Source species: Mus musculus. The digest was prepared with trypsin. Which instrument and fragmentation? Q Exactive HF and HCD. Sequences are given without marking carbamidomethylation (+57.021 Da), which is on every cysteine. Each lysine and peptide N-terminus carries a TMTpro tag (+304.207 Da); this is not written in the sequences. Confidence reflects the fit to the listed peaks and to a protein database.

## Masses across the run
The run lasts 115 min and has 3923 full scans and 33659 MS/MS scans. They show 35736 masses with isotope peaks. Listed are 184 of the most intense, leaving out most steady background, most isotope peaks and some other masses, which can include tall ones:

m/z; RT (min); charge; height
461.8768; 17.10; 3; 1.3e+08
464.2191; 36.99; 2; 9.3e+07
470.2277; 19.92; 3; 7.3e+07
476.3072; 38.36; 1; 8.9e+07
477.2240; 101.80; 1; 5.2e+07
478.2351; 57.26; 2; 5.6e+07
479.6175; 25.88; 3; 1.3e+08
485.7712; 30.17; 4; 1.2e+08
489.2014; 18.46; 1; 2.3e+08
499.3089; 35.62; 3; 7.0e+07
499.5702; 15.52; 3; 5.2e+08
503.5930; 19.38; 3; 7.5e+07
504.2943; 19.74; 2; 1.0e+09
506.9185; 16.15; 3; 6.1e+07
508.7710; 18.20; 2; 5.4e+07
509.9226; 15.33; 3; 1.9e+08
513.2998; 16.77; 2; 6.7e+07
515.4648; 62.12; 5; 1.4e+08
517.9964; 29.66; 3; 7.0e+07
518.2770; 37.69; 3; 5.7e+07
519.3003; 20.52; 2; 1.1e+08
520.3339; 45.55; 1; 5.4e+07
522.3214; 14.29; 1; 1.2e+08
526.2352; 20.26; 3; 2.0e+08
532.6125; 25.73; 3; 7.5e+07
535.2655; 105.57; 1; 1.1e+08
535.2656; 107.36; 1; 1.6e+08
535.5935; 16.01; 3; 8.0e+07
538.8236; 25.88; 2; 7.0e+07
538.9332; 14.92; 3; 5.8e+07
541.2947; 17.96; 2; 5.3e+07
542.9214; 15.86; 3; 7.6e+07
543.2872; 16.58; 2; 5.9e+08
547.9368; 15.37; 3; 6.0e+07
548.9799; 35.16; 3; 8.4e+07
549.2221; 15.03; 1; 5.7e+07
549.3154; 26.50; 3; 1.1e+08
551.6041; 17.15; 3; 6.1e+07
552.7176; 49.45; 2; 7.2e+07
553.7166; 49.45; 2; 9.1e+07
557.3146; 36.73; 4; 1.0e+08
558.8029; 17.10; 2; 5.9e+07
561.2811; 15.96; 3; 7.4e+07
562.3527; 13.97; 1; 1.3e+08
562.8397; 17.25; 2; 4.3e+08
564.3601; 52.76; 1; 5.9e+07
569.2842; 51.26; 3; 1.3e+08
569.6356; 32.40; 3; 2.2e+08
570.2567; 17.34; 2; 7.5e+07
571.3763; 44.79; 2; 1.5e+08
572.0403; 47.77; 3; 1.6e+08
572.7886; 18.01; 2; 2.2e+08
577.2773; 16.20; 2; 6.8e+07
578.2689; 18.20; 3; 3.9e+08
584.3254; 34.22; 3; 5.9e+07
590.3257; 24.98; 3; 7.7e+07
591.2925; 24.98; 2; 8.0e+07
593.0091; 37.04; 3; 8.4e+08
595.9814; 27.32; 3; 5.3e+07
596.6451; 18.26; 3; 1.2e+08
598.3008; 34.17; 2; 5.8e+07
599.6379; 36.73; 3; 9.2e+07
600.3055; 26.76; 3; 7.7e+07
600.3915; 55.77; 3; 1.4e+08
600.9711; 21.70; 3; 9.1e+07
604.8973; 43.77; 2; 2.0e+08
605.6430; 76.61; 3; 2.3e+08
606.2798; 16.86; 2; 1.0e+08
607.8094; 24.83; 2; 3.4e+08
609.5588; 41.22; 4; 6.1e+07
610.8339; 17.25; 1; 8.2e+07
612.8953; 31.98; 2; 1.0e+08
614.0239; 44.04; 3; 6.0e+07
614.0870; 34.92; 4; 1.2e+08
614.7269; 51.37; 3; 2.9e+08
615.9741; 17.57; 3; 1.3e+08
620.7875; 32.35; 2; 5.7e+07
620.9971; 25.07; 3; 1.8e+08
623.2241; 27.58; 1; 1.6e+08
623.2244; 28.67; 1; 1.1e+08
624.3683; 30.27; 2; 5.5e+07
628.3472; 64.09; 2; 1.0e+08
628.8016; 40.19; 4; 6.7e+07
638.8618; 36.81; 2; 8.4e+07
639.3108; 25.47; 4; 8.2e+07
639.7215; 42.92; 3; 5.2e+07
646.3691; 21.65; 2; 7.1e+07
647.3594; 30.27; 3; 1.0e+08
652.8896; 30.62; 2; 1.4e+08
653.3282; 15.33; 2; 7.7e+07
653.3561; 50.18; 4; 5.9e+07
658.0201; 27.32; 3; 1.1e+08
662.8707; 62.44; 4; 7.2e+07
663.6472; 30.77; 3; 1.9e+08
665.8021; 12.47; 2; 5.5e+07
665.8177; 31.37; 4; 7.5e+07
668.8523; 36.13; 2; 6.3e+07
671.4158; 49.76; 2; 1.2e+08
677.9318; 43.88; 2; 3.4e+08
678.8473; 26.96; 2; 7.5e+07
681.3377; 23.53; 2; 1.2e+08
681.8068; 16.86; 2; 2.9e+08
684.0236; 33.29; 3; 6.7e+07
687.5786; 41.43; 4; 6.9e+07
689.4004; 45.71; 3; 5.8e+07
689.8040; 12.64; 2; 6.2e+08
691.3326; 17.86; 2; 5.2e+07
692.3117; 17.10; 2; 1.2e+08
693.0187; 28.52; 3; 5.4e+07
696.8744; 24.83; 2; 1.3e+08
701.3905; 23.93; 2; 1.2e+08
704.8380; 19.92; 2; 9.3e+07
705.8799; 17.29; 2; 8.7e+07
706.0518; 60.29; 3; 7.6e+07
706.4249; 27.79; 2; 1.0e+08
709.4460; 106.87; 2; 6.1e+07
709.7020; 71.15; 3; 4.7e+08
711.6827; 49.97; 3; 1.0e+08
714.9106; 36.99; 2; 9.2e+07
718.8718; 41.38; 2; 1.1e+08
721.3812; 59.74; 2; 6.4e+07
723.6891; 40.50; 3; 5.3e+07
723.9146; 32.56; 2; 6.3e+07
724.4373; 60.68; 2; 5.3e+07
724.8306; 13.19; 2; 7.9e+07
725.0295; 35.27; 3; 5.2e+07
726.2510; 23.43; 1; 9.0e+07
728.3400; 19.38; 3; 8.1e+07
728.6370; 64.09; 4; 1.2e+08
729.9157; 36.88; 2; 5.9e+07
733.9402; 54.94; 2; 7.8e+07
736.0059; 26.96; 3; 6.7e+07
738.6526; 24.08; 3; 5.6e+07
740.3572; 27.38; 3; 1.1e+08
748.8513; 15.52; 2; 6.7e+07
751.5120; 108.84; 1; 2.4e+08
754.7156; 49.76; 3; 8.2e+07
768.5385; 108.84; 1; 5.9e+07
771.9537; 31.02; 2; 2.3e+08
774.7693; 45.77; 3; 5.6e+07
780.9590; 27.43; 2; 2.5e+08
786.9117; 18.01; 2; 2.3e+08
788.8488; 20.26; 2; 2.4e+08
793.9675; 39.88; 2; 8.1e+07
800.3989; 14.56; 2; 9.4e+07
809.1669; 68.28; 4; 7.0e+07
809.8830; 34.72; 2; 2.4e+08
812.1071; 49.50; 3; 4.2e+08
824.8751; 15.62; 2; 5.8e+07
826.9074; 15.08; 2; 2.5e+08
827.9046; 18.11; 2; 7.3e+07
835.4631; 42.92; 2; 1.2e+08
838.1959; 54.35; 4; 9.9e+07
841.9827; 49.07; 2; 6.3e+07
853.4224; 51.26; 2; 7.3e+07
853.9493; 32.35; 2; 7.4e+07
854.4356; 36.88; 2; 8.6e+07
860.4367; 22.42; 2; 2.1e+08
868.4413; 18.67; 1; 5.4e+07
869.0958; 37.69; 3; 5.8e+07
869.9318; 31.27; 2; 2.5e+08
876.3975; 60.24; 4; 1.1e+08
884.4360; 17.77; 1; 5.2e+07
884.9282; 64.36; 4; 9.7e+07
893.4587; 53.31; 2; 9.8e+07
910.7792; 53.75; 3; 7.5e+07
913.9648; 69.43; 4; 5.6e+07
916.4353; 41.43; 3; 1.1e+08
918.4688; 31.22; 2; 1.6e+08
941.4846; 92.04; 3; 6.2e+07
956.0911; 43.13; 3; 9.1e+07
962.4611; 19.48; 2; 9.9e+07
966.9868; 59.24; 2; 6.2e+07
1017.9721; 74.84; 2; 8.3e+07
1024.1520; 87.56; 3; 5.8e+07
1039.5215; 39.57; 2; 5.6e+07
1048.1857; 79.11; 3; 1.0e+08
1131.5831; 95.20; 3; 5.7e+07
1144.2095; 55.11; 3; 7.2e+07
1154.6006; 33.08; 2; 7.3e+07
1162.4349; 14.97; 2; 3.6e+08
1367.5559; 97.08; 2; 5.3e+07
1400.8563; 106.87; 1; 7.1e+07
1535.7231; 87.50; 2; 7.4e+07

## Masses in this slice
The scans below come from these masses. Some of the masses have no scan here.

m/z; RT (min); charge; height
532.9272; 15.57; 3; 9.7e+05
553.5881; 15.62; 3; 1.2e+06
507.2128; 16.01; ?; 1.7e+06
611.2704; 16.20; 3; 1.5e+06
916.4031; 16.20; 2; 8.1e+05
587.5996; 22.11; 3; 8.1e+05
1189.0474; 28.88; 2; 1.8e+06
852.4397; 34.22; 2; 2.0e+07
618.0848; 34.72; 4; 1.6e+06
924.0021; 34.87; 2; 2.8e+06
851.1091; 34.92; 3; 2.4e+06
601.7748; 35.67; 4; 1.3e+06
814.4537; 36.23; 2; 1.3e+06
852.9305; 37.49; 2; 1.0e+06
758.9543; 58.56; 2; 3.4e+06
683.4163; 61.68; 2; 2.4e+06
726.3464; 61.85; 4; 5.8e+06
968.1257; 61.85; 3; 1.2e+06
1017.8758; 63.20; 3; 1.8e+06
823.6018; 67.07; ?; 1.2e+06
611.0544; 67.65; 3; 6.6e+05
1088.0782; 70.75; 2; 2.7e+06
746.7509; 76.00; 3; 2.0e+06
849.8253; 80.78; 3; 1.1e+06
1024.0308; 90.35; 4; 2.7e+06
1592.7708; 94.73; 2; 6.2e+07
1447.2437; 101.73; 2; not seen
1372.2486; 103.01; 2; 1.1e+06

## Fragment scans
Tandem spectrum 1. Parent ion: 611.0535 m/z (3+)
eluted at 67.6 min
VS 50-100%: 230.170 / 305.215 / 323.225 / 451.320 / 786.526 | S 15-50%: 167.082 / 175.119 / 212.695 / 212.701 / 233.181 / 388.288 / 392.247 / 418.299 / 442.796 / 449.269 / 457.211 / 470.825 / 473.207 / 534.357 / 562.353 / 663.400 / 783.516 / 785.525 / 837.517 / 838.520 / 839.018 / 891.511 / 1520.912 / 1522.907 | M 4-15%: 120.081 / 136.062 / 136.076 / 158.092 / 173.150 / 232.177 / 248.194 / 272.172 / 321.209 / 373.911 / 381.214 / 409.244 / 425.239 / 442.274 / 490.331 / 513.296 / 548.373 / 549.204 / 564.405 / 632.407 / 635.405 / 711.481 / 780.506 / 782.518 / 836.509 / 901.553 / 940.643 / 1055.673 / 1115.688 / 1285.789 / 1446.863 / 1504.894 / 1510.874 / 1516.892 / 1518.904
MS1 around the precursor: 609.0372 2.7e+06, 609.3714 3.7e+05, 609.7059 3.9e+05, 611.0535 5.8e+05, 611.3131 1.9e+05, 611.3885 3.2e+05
Fragment matches: y1 at 451.320; y3 at 940.643; y3^2+ at 470.825; y4 at 1055.673; y6^2+ at 635.405; b1 at 392.247; b2 at 449.269; b3 at 562.353; b4 at 663.400; b6 at 891.511; a3 at 534.357; whole tag at 305.215
Rank 1: SGITLDGKK 99%

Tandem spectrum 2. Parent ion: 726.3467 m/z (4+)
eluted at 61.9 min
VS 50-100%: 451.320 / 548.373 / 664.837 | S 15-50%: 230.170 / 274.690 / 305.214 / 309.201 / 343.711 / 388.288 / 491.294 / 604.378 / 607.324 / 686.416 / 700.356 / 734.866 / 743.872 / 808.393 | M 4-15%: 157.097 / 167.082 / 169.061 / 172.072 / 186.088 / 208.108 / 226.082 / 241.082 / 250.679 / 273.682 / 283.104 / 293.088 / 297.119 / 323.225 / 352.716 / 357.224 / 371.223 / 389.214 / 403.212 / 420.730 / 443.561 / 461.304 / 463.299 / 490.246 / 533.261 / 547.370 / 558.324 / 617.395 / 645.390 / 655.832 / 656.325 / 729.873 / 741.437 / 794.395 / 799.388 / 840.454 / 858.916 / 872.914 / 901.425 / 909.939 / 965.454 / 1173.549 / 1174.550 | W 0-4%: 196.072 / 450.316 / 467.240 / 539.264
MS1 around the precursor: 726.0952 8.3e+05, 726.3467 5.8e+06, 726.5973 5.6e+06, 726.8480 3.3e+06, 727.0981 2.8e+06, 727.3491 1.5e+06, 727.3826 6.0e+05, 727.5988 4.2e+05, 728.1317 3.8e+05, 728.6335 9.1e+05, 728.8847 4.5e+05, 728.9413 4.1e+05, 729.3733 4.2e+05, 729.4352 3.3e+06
Fragment matches: y1 at 451.320; y2 at 548.373; y2^2+ at 274.690; b1 at 491.294; b2 at 604.378; b3 at 741.437; b3^2+ at 371.223; b8^2+ at 607.324; b9^2+ at 664.837; b9^3+ at 443.561; b10^2+ at 700.356; b10^3+ at 467.240; b11^2+ at 743.872; b12^2+ at 808.393; b12^3+ at 539.264; b13^2+ at 872.914; b14^2+ at 901.425; b15^2+ at 965.454; y3-H3PO4 at 617.395; y3-H3PO4^2+ at 309.201; y4-H3PO4^2+ at 352.716; b9-H2O^2+ at 655.832; b9-NH3^2+ at 656.325; b11-H2O^2+ at 734.866; b12-H2O^2+ at 799.388; a1 at 463.299; int NG at 172.072; int GQ at 186.088; whole tag at 305.214
Rank 1: WLHSGRGDDASEEGQNGSS[+79.9663]PK 99%

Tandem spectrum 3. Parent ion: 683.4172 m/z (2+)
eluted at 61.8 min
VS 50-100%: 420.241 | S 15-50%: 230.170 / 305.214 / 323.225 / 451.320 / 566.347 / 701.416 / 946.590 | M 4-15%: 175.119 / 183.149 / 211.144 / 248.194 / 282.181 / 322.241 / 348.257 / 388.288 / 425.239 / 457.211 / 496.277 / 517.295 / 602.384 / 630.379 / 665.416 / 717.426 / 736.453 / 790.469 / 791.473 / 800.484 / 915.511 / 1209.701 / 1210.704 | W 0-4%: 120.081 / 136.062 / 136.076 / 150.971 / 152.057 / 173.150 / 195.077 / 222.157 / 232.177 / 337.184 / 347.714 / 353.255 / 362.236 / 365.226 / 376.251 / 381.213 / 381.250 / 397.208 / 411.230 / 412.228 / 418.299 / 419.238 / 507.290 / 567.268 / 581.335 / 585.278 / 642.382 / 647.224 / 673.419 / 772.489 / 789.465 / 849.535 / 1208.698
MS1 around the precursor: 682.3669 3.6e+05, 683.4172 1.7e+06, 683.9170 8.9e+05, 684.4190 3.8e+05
Fragment matches: y1 at 451.320; y2 at 566.347; y3 at 665.416; y4 at 736.453; y5 at 849.535; y6 at 946.590; b1 at 420.241; b2 at 517.295; b3 at 630.379; b4 at 701.416; b5 at 800.484; b6 at 915.511; a3 at 602.384; a4 at 673.419; a5 at 772.489; int PL-CO at 183.149; int PL at 211.144; int PLA at 282.181; int PLAV at 381.250; int PLAVD at 496.277; whole tag at 305.214
Rank 1: DPLAVDK 99%

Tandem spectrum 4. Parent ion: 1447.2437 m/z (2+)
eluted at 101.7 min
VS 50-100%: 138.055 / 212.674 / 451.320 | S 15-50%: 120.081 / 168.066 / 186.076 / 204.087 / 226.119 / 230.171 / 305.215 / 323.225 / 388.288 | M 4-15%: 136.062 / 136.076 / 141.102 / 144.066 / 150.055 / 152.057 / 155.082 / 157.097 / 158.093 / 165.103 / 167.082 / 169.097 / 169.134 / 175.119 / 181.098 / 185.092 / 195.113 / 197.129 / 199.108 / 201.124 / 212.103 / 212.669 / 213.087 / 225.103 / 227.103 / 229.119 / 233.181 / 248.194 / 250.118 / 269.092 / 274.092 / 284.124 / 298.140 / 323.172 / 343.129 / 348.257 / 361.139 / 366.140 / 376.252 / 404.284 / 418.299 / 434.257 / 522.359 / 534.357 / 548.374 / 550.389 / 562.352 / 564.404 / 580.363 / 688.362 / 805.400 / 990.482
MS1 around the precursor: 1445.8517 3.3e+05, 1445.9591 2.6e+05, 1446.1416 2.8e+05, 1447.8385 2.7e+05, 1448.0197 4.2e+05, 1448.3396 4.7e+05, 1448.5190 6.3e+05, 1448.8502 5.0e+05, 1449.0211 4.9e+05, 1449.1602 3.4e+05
Fragment matches: no assignments
Rank 1: unknown

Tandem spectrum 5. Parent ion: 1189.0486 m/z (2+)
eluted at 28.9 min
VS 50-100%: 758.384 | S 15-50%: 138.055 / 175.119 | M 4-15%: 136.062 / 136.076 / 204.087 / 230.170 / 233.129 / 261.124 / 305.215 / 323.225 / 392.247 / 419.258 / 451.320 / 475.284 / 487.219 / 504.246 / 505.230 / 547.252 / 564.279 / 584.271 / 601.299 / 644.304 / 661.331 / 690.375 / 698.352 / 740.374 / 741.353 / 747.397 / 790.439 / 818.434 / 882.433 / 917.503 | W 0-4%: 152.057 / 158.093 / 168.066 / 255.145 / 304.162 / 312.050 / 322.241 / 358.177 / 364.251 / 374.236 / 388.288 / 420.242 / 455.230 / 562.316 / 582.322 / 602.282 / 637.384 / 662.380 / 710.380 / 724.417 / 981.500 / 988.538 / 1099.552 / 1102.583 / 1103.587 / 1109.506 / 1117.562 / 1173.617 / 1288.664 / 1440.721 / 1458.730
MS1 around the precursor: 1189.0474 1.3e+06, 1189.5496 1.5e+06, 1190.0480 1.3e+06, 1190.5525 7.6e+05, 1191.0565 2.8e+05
Fragment matches: y1 at 175.119; y2 at 304.162; y4 at 564.279; y5 at 661.331; y6 at 758.384; b1 at 392.247; b6 at 882.433; b7 at 981.500; y1-NH3 at 158.093; y4-NH3 at 547.252; y5-NH3 at 644.304; y6-H2O at 740.374; y6-NH3 at 741.353; b2-CH4SO at 475.284; b3-CH4SO at 562.316; b4-CH4SO at 690.375; b5-CH4SO at 747.397; b6-CH4SO at 818.434; b7-CH4SO at 917.503; b8-CH4SO at 988.538; b9-CH4SO at 1102.583; b10-CH4SO at 1173.617; a1 at 364.251; int PY-CO at 233.129; int PY at 261.124; int PPY at 358.177; int PPPY at 455.230; int PPYE at 487.219; int PPPYE at 584.271; Imm-Y at 136.076; whole tag at 305.215
Rank 1: SM[+15.9949]SQGAVANANST[+79.9663]PPPYER 75% / SM[+15.9949]SQGAVANANS[+79.9663]TPPPYER 15%

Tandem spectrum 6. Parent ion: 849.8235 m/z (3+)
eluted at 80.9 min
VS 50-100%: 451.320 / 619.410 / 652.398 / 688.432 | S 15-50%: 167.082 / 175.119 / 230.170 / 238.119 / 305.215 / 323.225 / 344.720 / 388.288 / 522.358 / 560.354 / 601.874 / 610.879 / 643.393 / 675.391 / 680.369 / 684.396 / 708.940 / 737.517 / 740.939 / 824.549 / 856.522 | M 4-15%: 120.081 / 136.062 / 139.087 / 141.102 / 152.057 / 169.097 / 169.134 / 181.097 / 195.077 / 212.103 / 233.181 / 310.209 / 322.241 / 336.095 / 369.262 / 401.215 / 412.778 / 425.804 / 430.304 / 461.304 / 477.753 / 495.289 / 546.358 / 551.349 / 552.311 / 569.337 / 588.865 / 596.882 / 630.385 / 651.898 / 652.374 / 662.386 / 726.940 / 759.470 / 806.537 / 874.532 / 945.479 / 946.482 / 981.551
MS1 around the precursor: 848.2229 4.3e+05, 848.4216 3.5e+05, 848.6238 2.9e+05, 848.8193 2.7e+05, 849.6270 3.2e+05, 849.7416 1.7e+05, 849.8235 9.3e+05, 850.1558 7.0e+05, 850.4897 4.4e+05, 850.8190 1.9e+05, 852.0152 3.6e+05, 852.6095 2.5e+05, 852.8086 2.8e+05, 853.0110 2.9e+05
Fragment matches: y1 at 451.320; y2 at 522.358; y3 at 619.410; y3^2+ at 310.209; y6^2+ at 477.753; b1 at 737.517; b1^2+ at 369.262; b2 at 824.549; b2^2+ at 412.778; b3^2+ at 461.304; b5^2+ at 560.354; b6^2+ at 610.879; b7^2+ at 684.396; b8^2+ at 740.939; y4-H3PO4 at 688.432; y4-H3PO4^2+ at 344.720; y5-H3PO4 at 759.470; y6-H3PO4 at 856.522; b2-H2O at 806.537; b5-H2O^2+ at 551.349; b6-H2O^2+ at 601.874; b7-H2O^2+ at 675.391; int PA-CO at 141.102; int PA at 169.097; int PAS[+79.9663] at 336.095; whole tag at 305.215
Rank 1: KSPPTTM[+15.9949]LLPAS[+79.9663]PAK 99%

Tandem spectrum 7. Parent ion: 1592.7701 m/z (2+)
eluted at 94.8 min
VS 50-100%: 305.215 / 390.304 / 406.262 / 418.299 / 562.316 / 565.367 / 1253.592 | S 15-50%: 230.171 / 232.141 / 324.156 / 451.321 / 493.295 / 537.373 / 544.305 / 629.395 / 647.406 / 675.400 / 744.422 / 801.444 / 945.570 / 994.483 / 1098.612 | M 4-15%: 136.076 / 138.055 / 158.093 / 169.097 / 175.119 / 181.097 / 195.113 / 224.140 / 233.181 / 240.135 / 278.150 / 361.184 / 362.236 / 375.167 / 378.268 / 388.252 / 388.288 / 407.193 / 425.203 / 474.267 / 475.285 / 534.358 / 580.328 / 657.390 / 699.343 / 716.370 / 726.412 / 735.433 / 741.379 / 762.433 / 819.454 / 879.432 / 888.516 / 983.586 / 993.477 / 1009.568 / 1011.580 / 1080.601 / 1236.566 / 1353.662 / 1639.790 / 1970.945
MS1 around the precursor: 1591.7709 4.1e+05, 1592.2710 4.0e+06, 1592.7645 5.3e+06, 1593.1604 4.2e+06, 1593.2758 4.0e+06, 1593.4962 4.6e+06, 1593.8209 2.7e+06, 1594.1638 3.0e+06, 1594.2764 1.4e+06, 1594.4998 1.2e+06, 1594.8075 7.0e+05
Fragment matches: y1 at 175.119; y2 at 232.141; y3 at 361.184; y4 at 474.267; y6 at 716.370; y7 at 879.432; y8 at 993.477; y10 at 1253.592; b1 at 406.262; b2 at 493.295; b3 at 580.328; y1-NH3 at 158.093; y6-NH3 at 699.343; y10-NH3 at 1236.566; b2-H2O at 475.285; b3-H2O at 562.316; b4-H2O at 675.400; b5-H3PO4 at 762.433; b6-H3PO4 at 819.454; a1 at 378.268; int PYN at 375.167; Imm-Y at 136.076; whole tag at 305.215; y8 M+1 at 994.483
Rank 1: TSSIS[+79.9663]GPLSPAYTGQVPYNYNQLEGR selected as M+1 55% / TSSIS[+79.9663]GPLSPAYTGQ[+0.9840]VPYNYNQLEGR 20% / TSSISGPLS[+79.9663]PAYTGQVPYNYNQLEGR selected as M+1 10% / TSS[+79.9663]ISGPLSPAYTGQVPYNYNQLEGR selected as M+1 10%

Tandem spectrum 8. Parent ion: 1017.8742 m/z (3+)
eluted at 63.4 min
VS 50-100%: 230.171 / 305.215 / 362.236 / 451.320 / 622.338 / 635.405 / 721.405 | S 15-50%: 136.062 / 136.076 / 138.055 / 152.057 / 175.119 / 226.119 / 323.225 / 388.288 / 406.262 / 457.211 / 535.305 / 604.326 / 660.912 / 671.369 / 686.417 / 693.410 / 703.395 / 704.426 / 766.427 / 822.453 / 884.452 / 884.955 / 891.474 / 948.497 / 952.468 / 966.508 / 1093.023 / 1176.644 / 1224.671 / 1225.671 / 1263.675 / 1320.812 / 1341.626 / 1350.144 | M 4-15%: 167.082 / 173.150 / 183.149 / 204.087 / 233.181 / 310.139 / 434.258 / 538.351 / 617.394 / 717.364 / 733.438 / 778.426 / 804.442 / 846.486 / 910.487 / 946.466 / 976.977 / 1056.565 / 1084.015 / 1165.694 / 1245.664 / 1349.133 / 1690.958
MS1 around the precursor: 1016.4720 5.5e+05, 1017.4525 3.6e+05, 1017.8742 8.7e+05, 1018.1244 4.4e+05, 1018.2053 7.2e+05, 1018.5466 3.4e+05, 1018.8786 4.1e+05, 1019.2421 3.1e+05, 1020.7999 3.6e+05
Fragment matches: y1 at 451.320; y2 at 538.351; y3 at 635.405; b1 at 406.262; b2 at 535.305; b3 at 622.338; b4 at 721.405; b5 at 822.453; b7 at 966.508; b9 at 1176.644; b10 at 1263.675; y3-H2O at 617.394; y4-H3PO4 at 704.426; y7-H3PO4 at 1320.812; y7-H3PO4^2+ at 660.912; y11-H3PO4 at 1690.958; b3-H2O at 604.326; b4-H2O at 703.395; b5-H2O at 804.442; b6-H2O at 891.474; b7-H2O at 948.497; b10-H2O at 1245.664; a4 at 693.410; whole tag at 305.215
Rank 1: TESVTSGPLSPEGSPSKS[+79.9663]PSK 98%

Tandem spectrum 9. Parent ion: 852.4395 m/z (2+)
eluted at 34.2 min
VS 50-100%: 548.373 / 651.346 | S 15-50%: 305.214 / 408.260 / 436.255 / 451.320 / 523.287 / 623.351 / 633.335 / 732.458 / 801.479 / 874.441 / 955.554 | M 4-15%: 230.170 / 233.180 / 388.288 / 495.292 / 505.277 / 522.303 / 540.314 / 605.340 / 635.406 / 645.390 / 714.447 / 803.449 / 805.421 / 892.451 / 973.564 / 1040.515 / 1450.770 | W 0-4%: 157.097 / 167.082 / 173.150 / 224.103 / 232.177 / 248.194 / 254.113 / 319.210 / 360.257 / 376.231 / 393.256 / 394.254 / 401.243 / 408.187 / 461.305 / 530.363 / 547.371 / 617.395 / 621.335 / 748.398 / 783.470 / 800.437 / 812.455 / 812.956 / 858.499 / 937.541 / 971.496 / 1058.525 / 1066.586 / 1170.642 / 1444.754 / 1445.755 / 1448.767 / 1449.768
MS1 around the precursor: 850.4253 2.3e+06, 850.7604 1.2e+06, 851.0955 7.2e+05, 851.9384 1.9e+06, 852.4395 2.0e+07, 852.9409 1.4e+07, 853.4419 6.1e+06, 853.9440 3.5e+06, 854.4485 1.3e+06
Fragment matches: y1 at 451.320; y2 at 548.373; y3 at 635.406; y4 at 732.458; b1 at 436.255; b2 at 523.287; b3 at 651.346; b4 at 748.398; b5 at 805.421; y2-H2O at 530.363; y3-H2O at 617.395; y4-H2O at 714.447; y5-H3PO4 at 801.479; y5-H3PO4^2+ at 401.243; y6-H3PO4 at 858.499; y7-H3PO4 at 955.554; y9-H3PO4 at 1170.642; b2-H2O at 505.277; b3-H2O at 633.335; b6-H3PO4 at 874.441; b7-H3PO4 at 971.496; b8-H3PO4 at 1058.525; a1 at 408.260; a2 at 495.292; a3 at 623.351; precursor-H3PO4^2+ at 803.449; whole tag at 305.214
Rank 1: MSQPGS[+79.9663]PSPK 95%

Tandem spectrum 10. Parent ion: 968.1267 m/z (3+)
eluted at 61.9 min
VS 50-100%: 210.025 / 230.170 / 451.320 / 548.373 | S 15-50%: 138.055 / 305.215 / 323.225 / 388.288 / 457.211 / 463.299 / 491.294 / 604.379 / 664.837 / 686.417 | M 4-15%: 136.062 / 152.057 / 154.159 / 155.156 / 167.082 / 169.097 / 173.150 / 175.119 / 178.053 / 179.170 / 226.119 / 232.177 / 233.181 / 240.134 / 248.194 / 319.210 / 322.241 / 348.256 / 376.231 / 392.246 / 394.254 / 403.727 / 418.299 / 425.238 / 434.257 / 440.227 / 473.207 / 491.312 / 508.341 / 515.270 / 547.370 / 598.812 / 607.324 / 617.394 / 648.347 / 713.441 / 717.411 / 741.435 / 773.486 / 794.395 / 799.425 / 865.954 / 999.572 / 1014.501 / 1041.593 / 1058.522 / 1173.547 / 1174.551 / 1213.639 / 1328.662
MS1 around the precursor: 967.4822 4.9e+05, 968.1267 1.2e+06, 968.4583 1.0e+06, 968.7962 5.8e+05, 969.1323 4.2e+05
The same neutral mass as scan 2, in a different charge state and at about the same time. The peaks in common include that scan's b1, b2, b3, b8^2+, b9^2+, y1 and y2.
Fragment matches: y1 at 451.320; y2 at 548.373; b1 at 491.294; b2 at 604.379; b3 at 741.435; b6 at 1041.593; b8 at 1213.639; b8^2+ at 607.324; b9 at 1328.662; b9^2+ at 664.837; y3-H3PO4 at 617.394; b8-NH3^2+ at 598.812; a1 at 463.299; a3 at 713.441; whole tag at 305.215
Rank 1: WLHSGRGDDASEEGQNGSS[+79.9663]PK 75% / WLHSGRGDDASEEGQNGS[+79.9663]SPK 10% / WLHSGRGDDAS[+79.9663]EEGQNGSSPK 5%

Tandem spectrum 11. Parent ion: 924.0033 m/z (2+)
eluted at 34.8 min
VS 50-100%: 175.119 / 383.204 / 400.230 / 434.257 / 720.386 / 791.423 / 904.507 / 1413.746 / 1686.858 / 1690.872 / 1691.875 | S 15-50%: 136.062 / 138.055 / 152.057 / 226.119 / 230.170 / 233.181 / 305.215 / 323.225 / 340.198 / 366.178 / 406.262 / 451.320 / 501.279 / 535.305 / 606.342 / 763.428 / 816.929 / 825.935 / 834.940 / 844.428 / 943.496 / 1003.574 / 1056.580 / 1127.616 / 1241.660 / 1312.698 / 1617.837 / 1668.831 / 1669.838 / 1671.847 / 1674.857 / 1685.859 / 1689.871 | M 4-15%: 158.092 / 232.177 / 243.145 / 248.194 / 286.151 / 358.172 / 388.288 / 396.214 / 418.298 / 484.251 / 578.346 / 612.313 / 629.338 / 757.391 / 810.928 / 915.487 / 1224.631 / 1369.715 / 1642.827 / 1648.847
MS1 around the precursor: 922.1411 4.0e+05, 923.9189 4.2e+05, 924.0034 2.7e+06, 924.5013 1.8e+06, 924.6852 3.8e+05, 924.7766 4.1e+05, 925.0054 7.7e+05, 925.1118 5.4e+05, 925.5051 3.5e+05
Fragment matches: y1 at 175.119; y3 at 400.230; y4 at 501.279; y5 at 629.338; y6 at 757.391; y7 at 844.428; y8 at 943.496; y9 at 1056.580; y10 at 1127.616; y11 at 1241.660; y12 at 1312.698; y13 at 1413.746; b1 at 434.257; b2 at 535.305; b3 at 606.342; b4 at 720.386; b5 at 791.423; b6 at 904.507; b7 at 1003.574; y1-NH3 at 158.092; y2-NH3 at 286.151; y3-NH3 at 383.204; y4-NH3 at 484.251; y5-NH3 at 612.313; y11-NH3 at 1224.631; a1 at 406.262; a3 at 578.346; a5 at 763.428; precursor-NH3^2+ at 915.487; int PQ at 226.119; int QQT at 358.172; whole tag at 305.215
Rank 1: ETANAIVSQQTPQR 99%

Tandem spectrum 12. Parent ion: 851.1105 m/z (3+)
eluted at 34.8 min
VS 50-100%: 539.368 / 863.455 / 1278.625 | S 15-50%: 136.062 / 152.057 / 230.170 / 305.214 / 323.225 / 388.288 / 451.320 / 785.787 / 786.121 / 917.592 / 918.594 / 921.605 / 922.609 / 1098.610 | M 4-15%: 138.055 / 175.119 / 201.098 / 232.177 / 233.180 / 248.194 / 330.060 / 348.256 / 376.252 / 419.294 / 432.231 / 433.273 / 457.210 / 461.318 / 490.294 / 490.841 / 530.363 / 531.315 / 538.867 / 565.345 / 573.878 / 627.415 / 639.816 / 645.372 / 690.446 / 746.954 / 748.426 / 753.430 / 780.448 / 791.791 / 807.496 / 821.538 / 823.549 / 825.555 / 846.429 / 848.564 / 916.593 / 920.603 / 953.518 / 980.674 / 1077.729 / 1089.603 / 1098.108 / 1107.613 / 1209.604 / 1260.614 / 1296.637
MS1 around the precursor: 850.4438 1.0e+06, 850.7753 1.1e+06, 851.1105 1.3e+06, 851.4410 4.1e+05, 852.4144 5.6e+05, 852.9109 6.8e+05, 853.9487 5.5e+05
Fragment matches: no assignments
Rank 1: unknown

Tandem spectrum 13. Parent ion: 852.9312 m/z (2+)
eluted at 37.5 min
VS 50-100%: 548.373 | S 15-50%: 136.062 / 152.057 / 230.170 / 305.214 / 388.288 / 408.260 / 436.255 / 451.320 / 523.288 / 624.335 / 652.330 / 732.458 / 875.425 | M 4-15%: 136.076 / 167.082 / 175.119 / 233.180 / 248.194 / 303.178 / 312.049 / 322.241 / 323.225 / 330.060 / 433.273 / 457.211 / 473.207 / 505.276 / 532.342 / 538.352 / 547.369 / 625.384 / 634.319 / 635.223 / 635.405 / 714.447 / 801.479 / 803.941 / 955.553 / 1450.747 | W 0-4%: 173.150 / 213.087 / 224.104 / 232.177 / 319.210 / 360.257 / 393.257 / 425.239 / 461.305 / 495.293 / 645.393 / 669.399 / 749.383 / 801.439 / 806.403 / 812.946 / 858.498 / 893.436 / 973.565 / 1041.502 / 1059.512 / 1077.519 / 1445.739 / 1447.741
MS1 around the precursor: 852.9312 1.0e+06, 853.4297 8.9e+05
Compared with scan 9, this peptide measures about 0.98 Da heavier. Shared peaks include scan 9's b1, y1, y2, y3 and y4.
Fragment matches: y1 at 451.320; y2 at 548.373; y3 at 635.405; y4 at 732.458; y7 at 973.565; b1 at 436.255; y4-H2O at 714.447; y5-H2O at 801.479; y6-H2O at 858.498; y7-H2O at 955.553; b2-H3PO4 at 505.276; b3-H3PO4 at 634.319; b6-H3PO4 at 875.425; b8-H3PO4 at 1059.512; a1 at 408.260; precursor-H3PO4^2+ at 803.941; whole tag at 305.214
Rank 1: MS[+79.9663]Q[+0.9840]PGSPSPK 85%

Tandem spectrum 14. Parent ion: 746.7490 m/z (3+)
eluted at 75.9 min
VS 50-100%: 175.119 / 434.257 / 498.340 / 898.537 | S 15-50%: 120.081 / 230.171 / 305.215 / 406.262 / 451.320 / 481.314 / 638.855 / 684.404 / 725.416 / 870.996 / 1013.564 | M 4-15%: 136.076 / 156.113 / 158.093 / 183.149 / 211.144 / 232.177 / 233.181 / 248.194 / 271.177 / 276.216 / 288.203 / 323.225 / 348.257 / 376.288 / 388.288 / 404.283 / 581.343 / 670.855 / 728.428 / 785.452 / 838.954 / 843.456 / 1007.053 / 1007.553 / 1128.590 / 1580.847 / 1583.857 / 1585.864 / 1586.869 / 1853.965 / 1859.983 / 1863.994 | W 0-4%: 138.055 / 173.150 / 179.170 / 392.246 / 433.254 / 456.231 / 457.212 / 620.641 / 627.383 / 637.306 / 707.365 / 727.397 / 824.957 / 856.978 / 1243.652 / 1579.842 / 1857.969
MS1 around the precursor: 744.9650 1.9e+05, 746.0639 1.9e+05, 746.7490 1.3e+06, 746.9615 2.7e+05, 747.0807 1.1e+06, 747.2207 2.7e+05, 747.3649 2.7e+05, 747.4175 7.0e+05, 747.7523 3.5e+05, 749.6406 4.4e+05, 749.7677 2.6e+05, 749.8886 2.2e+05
Fragment matches: y1 at 175.119; y2 at 288.203; y4 at 498.340; y5 at 627.383; y6 at 684.404; y7 at 785.452; y8 at 898.537; y9 at 1013.564; y10 at 1128.590; b1 at 434.257; b6^2+ at 670.855; b7^2+ at 727.397; y1-NH3 at 158.093; y2-NH3 at 271.177; y4-NH3 at 481.314; a1 at 406.262; precursor-CH4SO^3+ at 725.416; int PL-CO at 183.149; int PL at 211.144; whole tag at 305.215
Rank 1: EPM[+15.9949]KDDITGEPLIR 99%

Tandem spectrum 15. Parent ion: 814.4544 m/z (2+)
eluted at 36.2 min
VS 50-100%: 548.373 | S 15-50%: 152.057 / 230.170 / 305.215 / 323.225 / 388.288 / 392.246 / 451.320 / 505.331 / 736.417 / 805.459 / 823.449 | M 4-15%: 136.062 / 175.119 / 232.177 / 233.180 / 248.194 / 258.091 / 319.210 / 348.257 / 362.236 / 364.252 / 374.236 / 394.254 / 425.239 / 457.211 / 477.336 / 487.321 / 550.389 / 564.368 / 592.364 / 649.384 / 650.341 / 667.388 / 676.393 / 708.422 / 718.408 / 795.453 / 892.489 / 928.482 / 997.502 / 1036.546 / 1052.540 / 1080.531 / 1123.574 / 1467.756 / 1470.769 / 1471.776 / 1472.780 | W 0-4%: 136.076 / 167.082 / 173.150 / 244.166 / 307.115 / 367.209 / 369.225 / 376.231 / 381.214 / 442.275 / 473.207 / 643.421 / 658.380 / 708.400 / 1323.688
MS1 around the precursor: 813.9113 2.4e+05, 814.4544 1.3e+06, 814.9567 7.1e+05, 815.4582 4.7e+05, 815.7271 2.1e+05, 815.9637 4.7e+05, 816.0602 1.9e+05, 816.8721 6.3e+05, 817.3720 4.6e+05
Fragment matches: y1 at 451.320; y2 at 548.373; y3 at 708.400; y4 at 805.459; y5 at 892.489; y7 at 1036.546; y8 at 1123.574; b1 at 392.246; b2 at 505.331; b3 at 592.364; b4 at 649.384; b5 at 736.417; b6 at 823.449; b8 at 1080.531; b2-H2O at 487.321; b5-H2O at 718.408; a1 at 364.252; a2 at 477.336; a3 at 564.368; a5 at 708.422; a6 at 795.453; a8 at 1052.540; int PC at 258.091; whole tag at 305.215
Rank 1: SLSGSSPCPK 99%

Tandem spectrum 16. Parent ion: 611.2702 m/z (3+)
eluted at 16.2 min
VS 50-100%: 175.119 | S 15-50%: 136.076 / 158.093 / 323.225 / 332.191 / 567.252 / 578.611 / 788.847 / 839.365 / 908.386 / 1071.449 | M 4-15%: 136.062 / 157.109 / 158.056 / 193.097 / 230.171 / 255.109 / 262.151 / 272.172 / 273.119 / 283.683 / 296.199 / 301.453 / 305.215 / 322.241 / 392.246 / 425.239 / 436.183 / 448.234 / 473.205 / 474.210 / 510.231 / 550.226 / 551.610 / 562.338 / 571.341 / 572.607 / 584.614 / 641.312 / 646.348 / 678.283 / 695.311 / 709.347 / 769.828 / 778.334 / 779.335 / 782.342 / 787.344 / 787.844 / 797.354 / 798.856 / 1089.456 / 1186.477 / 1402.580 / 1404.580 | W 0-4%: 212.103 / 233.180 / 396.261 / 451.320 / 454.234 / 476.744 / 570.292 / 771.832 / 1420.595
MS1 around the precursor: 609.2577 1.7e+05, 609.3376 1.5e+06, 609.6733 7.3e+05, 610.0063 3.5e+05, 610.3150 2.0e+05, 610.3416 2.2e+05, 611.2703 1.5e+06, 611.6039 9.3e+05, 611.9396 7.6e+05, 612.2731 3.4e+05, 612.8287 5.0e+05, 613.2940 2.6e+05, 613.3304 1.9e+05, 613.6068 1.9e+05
Fragment matches: y1 at 175.119; y4 at 510.231; y5 at 567.252; y6 at 695.311; y7 at 782.342; y8 at 839.365; b1 at 392.246; b3^2+ at 332.191; b11^2+ at 771.832; y1-H2O at 157.109; y1-NH3 at 158.093; y2-NH3 at 273.119; y3-NH3 at 436.183; y5-NH3 at 550.226; y6-NH3 at 678.283; y9-H3PO4 at 908.386; y10-H3PO4 at 1071.449; y11-H3PO4 at 1186.477; b3-NH3 at 646.348; b5-H3PO4^2+ at 448.234; b6-H3PO4^2+ at 476.744; b10-H3PO4^2+ at 641.312; precursor-H3PO4^3+ at 578.611; Imm-Y at 136.076; whole tag at 305.215
Rank 1: SRDYS[+79.9663]GSQGGYDR 99%

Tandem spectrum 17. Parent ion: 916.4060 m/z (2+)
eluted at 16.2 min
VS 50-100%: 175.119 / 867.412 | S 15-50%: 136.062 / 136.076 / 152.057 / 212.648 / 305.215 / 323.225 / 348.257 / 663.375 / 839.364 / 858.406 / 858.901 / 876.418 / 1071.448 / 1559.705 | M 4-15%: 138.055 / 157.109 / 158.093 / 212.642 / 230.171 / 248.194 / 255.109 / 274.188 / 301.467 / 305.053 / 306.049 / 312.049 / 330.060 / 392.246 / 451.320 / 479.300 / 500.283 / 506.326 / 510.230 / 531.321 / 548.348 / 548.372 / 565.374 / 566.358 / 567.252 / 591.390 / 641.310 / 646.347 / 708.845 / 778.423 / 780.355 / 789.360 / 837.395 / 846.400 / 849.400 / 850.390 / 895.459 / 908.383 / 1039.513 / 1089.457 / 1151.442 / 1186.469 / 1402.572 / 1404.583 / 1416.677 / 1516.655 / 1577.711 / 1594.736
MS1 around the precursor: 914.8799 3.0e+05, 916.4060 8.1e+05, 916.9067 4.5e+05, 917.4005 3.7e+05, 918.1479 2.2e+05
Same neutral mass as scan 16, in a different charge state and at about the same time. The peaks in common include scan 16's b1, y1, y4, y5 and y8.
Fragment matches: y1 at 175.119; y4 at 510.230; y5 at 567.252; y8 at 839.364; b1 at 392.246; b2 at 548.348; b3 at 663.375; y1-H2O at 157.109; y1-NH3 at 158.093; y9-H3PO4 at 908.383; y10-H3PO4 at 1071.448; y11-H3PO4 at 1186.469; b2-NH3 at 531.321; b3-NH3 at 646.347; b5-H3PO4 at 895.459; b7-H3PO4 at 1039.513; b10-H3PO4^2+ at 641.310; b12-H3PO4 at 1559.705; b12-H3PO4^2+ at 780.355; precursor-H3PO4^2+ at 867.412; Imm-Y at 136.076; whole tag at 305.215
Rank 1: SRDYS[+79.9663]GSQGGYDR 98%

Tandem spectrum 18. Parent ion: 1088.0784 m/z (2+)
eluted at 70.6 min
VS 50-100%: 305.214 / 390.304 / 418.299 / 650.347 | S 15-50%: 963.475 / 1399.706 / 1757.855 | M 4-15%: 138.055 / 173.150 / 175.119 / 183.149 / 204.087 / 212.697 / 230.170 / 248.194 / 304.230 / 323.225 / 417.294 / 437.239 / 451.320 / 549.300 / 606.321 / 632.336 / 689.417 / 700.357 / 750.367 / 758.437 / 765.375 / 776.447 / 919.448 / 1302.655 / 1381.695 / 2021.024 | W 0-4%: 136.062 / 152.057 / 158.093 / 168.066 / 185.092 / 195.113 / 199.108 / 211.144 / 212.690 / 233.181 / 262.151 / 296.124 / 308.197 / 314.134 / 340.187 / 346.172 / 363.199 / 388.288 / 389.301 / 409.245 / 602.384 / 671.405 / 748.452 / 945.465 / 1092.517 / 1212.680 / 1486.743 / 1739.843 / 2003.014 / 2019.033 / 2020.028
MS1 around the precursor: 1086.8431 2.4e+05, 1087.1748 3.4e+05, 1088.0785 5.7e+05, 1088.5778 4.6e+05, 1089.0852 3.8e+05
Fragment matches: y1 at 175.119; y2 at 262.151; y3 at 363.199; y5 at 549.300; y6 at 650.347; y7 at 765.375; y9 at 963.475; y10 at 1092.517; y12 at 1302.655; y13 at 1399.706; y13^2+ at 700.357; y14 at 1486.743; y17 at 1757.855; b1 at 418.299; b3 at 602.384; b4 at 689.417; b5 at 776.447; b9 at 1212.680; y1-NH3 at 158.093; y3-NH3 at 346.172; y6-H2O at 632.336; y9-H2O at 945.465; y13-H2O at 1381.695; y17-H2O at 1739.843; b4-H2O at 671.405; b5-H2O at 758.437; a1 at 390.304; a5 at 748.452; int PL-CO at 183.149; int PS at 185.092; int PP at 195.113; int PT at 199.108; int PL at 211.144; int PTD-H2O at 296.124; int PPL at 308.197; int PTD at 314.134; int PLE at 340.187; int PPLE at 437.239; whole tag at 305.214
Rank 1: LPSSSPPLEPTDTSVTSR 99%

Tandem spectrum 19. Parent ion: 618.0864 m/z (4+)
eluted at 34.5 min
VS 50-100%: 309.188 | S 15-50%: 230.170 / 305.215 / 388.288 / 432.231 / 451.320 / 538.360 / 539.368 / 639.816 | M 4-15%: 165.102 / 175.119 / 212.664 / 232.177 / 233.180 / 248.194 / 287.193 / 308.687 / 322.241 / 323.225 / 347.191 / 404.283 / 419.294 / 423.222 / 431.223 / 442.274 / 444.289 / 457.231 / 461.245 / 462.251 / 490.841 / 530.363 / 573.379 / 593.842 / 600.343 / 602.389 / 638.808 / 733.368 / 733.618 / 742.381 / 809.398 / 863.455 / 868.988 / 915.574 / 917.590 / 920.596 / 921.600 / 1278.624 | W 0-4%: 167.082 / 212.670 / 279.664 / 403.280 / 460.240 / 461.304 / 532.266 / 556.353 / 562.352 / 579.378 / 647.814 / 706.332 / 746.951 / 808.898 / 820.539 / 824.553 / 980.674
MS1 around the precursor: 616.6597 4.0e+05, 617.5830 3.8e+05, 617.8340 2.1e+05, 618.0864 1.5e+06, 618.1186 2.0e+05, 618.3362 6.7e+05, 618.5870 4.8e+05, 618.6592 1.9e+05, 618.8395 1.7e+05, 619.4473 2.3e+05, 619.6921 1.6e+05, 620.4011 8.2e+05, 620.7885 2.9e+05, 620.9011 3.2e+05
Fragment matches: y1 at 451.320; y3 at 980.674; y3^2+ at 490.841; y4^2+ at 539.368; y6-H3PO4^2+ at 602.389; b7-H2O^2+ at 532.266; b10-H3PO4^2+ at 647.814; whole tag at 305.215
Rank 1: RTSEDTSSGS[+79.9663]PPKK 70% / RTSEDTS[+79.9663]SGSPPKK 5% / RTSEDT[+79.9663]SSGSPPKK 5%

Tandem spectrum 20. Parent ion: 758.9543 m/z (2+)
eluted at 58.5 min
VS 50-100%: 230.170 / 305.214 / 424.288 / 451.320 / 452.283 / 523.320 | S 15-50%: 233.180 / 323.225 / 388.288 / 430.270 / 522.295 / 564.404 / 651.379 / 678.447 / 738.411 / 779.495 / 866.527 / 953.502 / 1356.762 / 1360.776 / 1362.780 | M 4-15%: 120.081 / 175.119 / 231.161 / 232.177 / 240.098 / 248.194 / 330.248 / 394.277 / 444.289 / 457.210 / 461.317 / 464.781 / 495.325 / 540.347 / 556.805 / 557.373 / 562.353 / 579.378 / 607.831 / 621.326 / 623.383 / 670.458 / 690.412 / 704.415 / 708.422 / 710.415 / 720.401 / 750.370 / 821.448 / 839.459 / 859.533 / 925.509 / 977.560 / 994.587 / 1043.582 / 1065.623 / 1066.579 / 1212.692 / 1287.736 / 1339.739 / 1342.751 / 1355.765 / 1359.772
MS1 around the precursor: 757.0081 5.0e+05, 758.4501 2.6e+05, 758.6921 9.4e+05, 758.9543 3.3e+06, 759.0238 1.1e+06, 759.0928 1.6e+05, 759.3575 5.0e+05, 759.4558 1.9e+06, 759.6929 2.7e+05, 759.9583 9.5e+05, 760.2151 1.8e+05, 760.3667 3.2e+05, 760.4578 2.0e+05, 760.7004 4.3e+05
Fragment matches: y1 at 451.320; y2 at 564.404; y3 at 678.447; y4 at 779.495; y5 at 866.527; y6 at 994.587; y7 at 1065.623; b1 at 452.283; b2 at 523.320; b3 at 651.379; b4 at 738.411; b5 at 839.459; b6 at 953.502; b7 at 1066.579; y6-NH3 at 977.560; b4-H2O at 720.401; b5-H2O at 821.448; a1 at 424.288; a2 at 495.325; a3 at 623.383; a4 at 710.415; a6 at 925.509; Imm-F at 120.081; whole tag at 305.214
Rank 1: FAQSTNLK 99%

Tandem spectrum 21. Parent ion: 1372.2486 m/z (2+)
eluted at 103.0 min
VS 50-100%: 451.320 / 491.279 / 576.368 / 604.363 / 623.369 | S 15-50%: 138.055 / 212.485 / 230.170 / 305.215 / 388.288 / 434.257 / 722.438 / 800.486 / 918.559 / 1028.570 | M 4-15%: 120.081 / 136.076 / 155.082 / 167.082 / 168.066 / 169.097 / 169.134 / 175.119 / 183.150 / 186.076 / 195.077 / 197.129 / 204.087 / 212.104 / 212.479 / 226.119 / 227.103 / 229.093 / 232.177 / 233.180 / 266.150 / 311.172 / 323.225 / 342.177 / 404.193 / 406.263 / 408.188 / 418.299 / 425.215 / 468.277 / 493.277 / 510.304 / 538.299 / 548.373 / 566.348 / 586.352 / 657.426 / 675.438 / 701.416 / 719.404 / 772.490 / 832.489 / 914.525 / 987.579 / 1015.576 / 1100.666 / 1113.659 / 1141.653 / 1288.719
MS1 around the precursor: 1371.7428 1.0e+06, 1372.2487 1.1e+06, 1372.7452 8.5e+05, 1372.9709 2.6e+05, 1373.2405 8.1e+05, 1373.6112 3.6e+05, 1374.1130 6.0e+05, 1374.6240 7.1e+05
Fragment matches: y1 at 451.320; y2 at 566.348; y3 at 623.369; y4 at 722.438; y6 at 918.559; b1 at 434.257; b2 at 491.279; b3 at 604.363; b4 at 701.416; b5 at 800.486; b6 at 914.525; b7 at 1028.570; b8 at 1141.653; b9 at 1288.719; y7-H3PO4 at 987.579; y8-H3PO4 at 1100.666; b3-H2O at 586.352; a1 at 406.263; a3 at 576.368; a5 at 772.490; a8 at 1113.659; int PV-CO at 169.134; int PV at 197.129; int NN at 229.093; int PVN at 311.172; int NNI at 342.177; int FQQ at 404.193; int PVNN at 425.215; int PVNNI at 538.299; Imm-F at 120.081; whole tag at 305.215
Rank 1: EGLPVNNIFQQIS[+79.9663]PVVGDK selected as M+1 98%

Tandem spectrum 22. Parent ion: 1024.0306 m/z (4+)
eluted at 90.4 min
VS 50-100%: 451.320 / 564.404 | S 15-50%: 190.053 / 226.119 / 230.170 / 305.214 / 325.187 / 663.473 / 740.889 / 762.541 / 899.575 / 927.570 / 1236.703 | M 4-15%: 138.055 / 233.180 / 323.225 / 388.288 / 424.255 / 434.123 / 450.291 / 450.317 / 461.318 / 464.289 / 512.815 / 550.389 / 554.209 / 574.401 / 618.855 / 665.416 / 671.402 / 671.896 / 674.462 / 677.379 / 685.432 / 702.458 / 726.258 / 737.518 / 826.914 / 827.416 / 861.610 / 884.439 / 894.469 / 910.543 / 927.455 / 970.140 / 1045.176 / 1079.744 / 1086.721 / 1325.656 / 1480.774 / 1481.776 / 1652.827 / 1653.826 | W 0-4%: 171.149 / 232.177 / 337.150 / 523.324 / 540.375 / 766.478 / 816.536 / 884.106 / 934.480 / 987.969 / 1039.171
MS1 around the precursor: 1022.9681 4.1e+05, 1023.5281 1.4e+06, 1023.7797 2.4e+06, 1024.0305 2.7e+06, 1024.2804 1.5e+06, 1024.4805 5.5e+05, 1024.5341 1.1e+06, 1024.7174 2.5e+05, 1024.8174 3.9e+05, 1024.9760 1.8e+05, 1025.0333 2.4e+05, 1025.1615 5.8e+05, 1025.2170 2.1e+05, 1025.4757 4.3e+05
Fragment matches: no assignments
Rank 1: no confident match

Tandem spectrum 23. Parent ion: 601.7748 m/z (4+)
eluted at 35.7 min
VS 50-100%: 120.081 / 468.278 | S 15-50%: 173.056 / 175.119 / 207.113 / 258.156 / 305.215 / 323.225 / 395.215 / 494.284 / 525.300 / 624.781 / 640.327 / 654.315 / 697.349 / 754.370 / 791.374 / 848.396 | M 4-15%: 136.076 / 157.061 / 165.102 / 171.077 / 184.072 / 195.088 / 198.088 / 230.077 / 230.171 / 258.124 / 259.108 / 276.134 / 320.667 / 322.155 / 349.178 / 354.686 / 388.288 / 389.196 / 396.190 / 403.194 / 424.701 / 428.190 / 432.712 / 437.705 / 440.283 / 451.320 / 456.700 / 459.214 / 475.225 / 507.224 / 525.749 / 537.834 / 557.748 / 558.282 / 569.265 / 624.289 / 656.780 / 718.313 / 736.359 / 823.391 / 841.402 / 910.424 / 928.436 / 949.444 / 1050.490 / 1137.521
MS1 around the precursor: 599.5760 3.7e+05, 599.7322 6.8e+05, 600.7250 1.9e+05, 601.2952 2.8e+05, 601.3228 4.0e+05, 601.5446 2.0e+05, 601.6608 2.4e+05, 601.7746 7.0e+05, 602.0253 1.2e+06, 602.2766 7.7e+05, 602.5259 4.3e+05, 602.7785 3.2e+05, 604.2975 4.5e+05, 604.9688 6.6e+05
Fragment matches: y1 at 175.119; y2 at 322.155; y3 at 459.214; y4 at 558.282; y5 at 718.313; y6^2+ at 428.190; y7^2+ at 456.700; y8^2+ at 507.224; y9^2+ at 557.748; b1 at 468.278; b2 at 525.300; b3 at 640.327; b4 at 697.349; b5 at 754.370; b6 at 841.402; b7 at 928.436; y2-CH4SO at 258.156; y3-CH4SO at 395.215; y4-CH4SO at 494.284; y5-CH4SO at 654.315; y6-CH4SO at 791.374; y6-CH4SO^2+ at 396.190; y7-CH4SO at 848.396; y7-CH4SO^2+ at 424.701; y8-CH4SO at 949.444; y8-CH4SO^2+ at 475.225; y9-CH4SO at 1050.490; y9-CH4SO^2+ at 525.749; y10-CH4SO at 1137.521; y11-NH3^2+ at 656.780; b5-H2O at 736.359; b6-H2O at 823.391; b7-H2O at 910.424; a1 at 440.283; int GD at 173.056; int GH at 195.088; int GDG at 230.077; int FQ at 276.134; Imm-F at 120.081; Imm-Y at 136.076; whole tag at 305.215
Rank 1: YGDGGSSFQSTTGHCVHM[+15.9949]R 99%

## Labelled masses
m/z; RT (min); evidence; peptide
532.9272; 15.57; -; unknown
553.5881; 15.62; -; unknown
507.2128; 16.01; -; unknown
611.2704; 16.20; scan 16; SRDYS[+79.9663]GSQGGYDR
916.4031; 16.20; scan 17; SRDYS[+79.9663]GSQGGYDR
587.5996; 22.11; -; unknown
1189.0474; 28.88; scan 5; SM[+15.9949]SQGAVANANST[+79.9663]PPPYER (site uncertain)
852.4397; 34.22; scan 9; MSQPGS[+79.9663]PSPK
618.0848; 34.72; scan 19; RTSEDTSSGS[+79.9663]PPKK (uncertain)
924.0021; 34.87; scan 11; ETANAIVSQQTPQR
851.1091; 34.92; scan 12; unknown
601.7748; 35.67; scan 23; YGDGGSSFQSTTGHCVHM[+15.9949]R
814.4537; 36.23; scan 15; SLSGSSPCPK
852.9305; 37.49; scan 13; MS[+79.9663]Q[+0.9840]PGSPSPK
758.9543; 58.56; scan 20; FAQSTNLK
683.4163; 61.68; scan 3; DPLAVDK
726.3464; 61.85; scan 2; WLHSGRGDDASEEGQNGSS[+79.9663]PK
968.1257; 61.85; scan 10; WLHSGRGDDASEEGQNGSS[+79.9663]PK (site uncertain)
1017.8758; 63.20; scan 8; TESVTSGPLSPEGSPSKS[+79.9663]PSK
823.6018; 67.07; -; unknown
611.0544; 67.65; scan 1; SGITLDGKK
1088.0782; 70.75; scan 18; LPSSSPPLEPTDTSVTSR
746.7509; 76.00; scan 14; EPM[+15.9949]KDDITGEPLIR
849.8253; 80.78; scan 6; KSPPTTM[+15.9949]LLPAS[+79.9663]PAK
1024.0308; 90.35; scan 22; unknown
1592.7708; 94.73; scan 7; TSSIS[+79.9663]GPLSPAYTGQVPYNYNQLEGR selected as M+1 (modification uncertain)
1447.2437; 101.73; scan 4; unknown
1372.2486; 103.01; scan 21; EGLPVNNIFQQIS[+79.9663]PVVGDK selected as M+1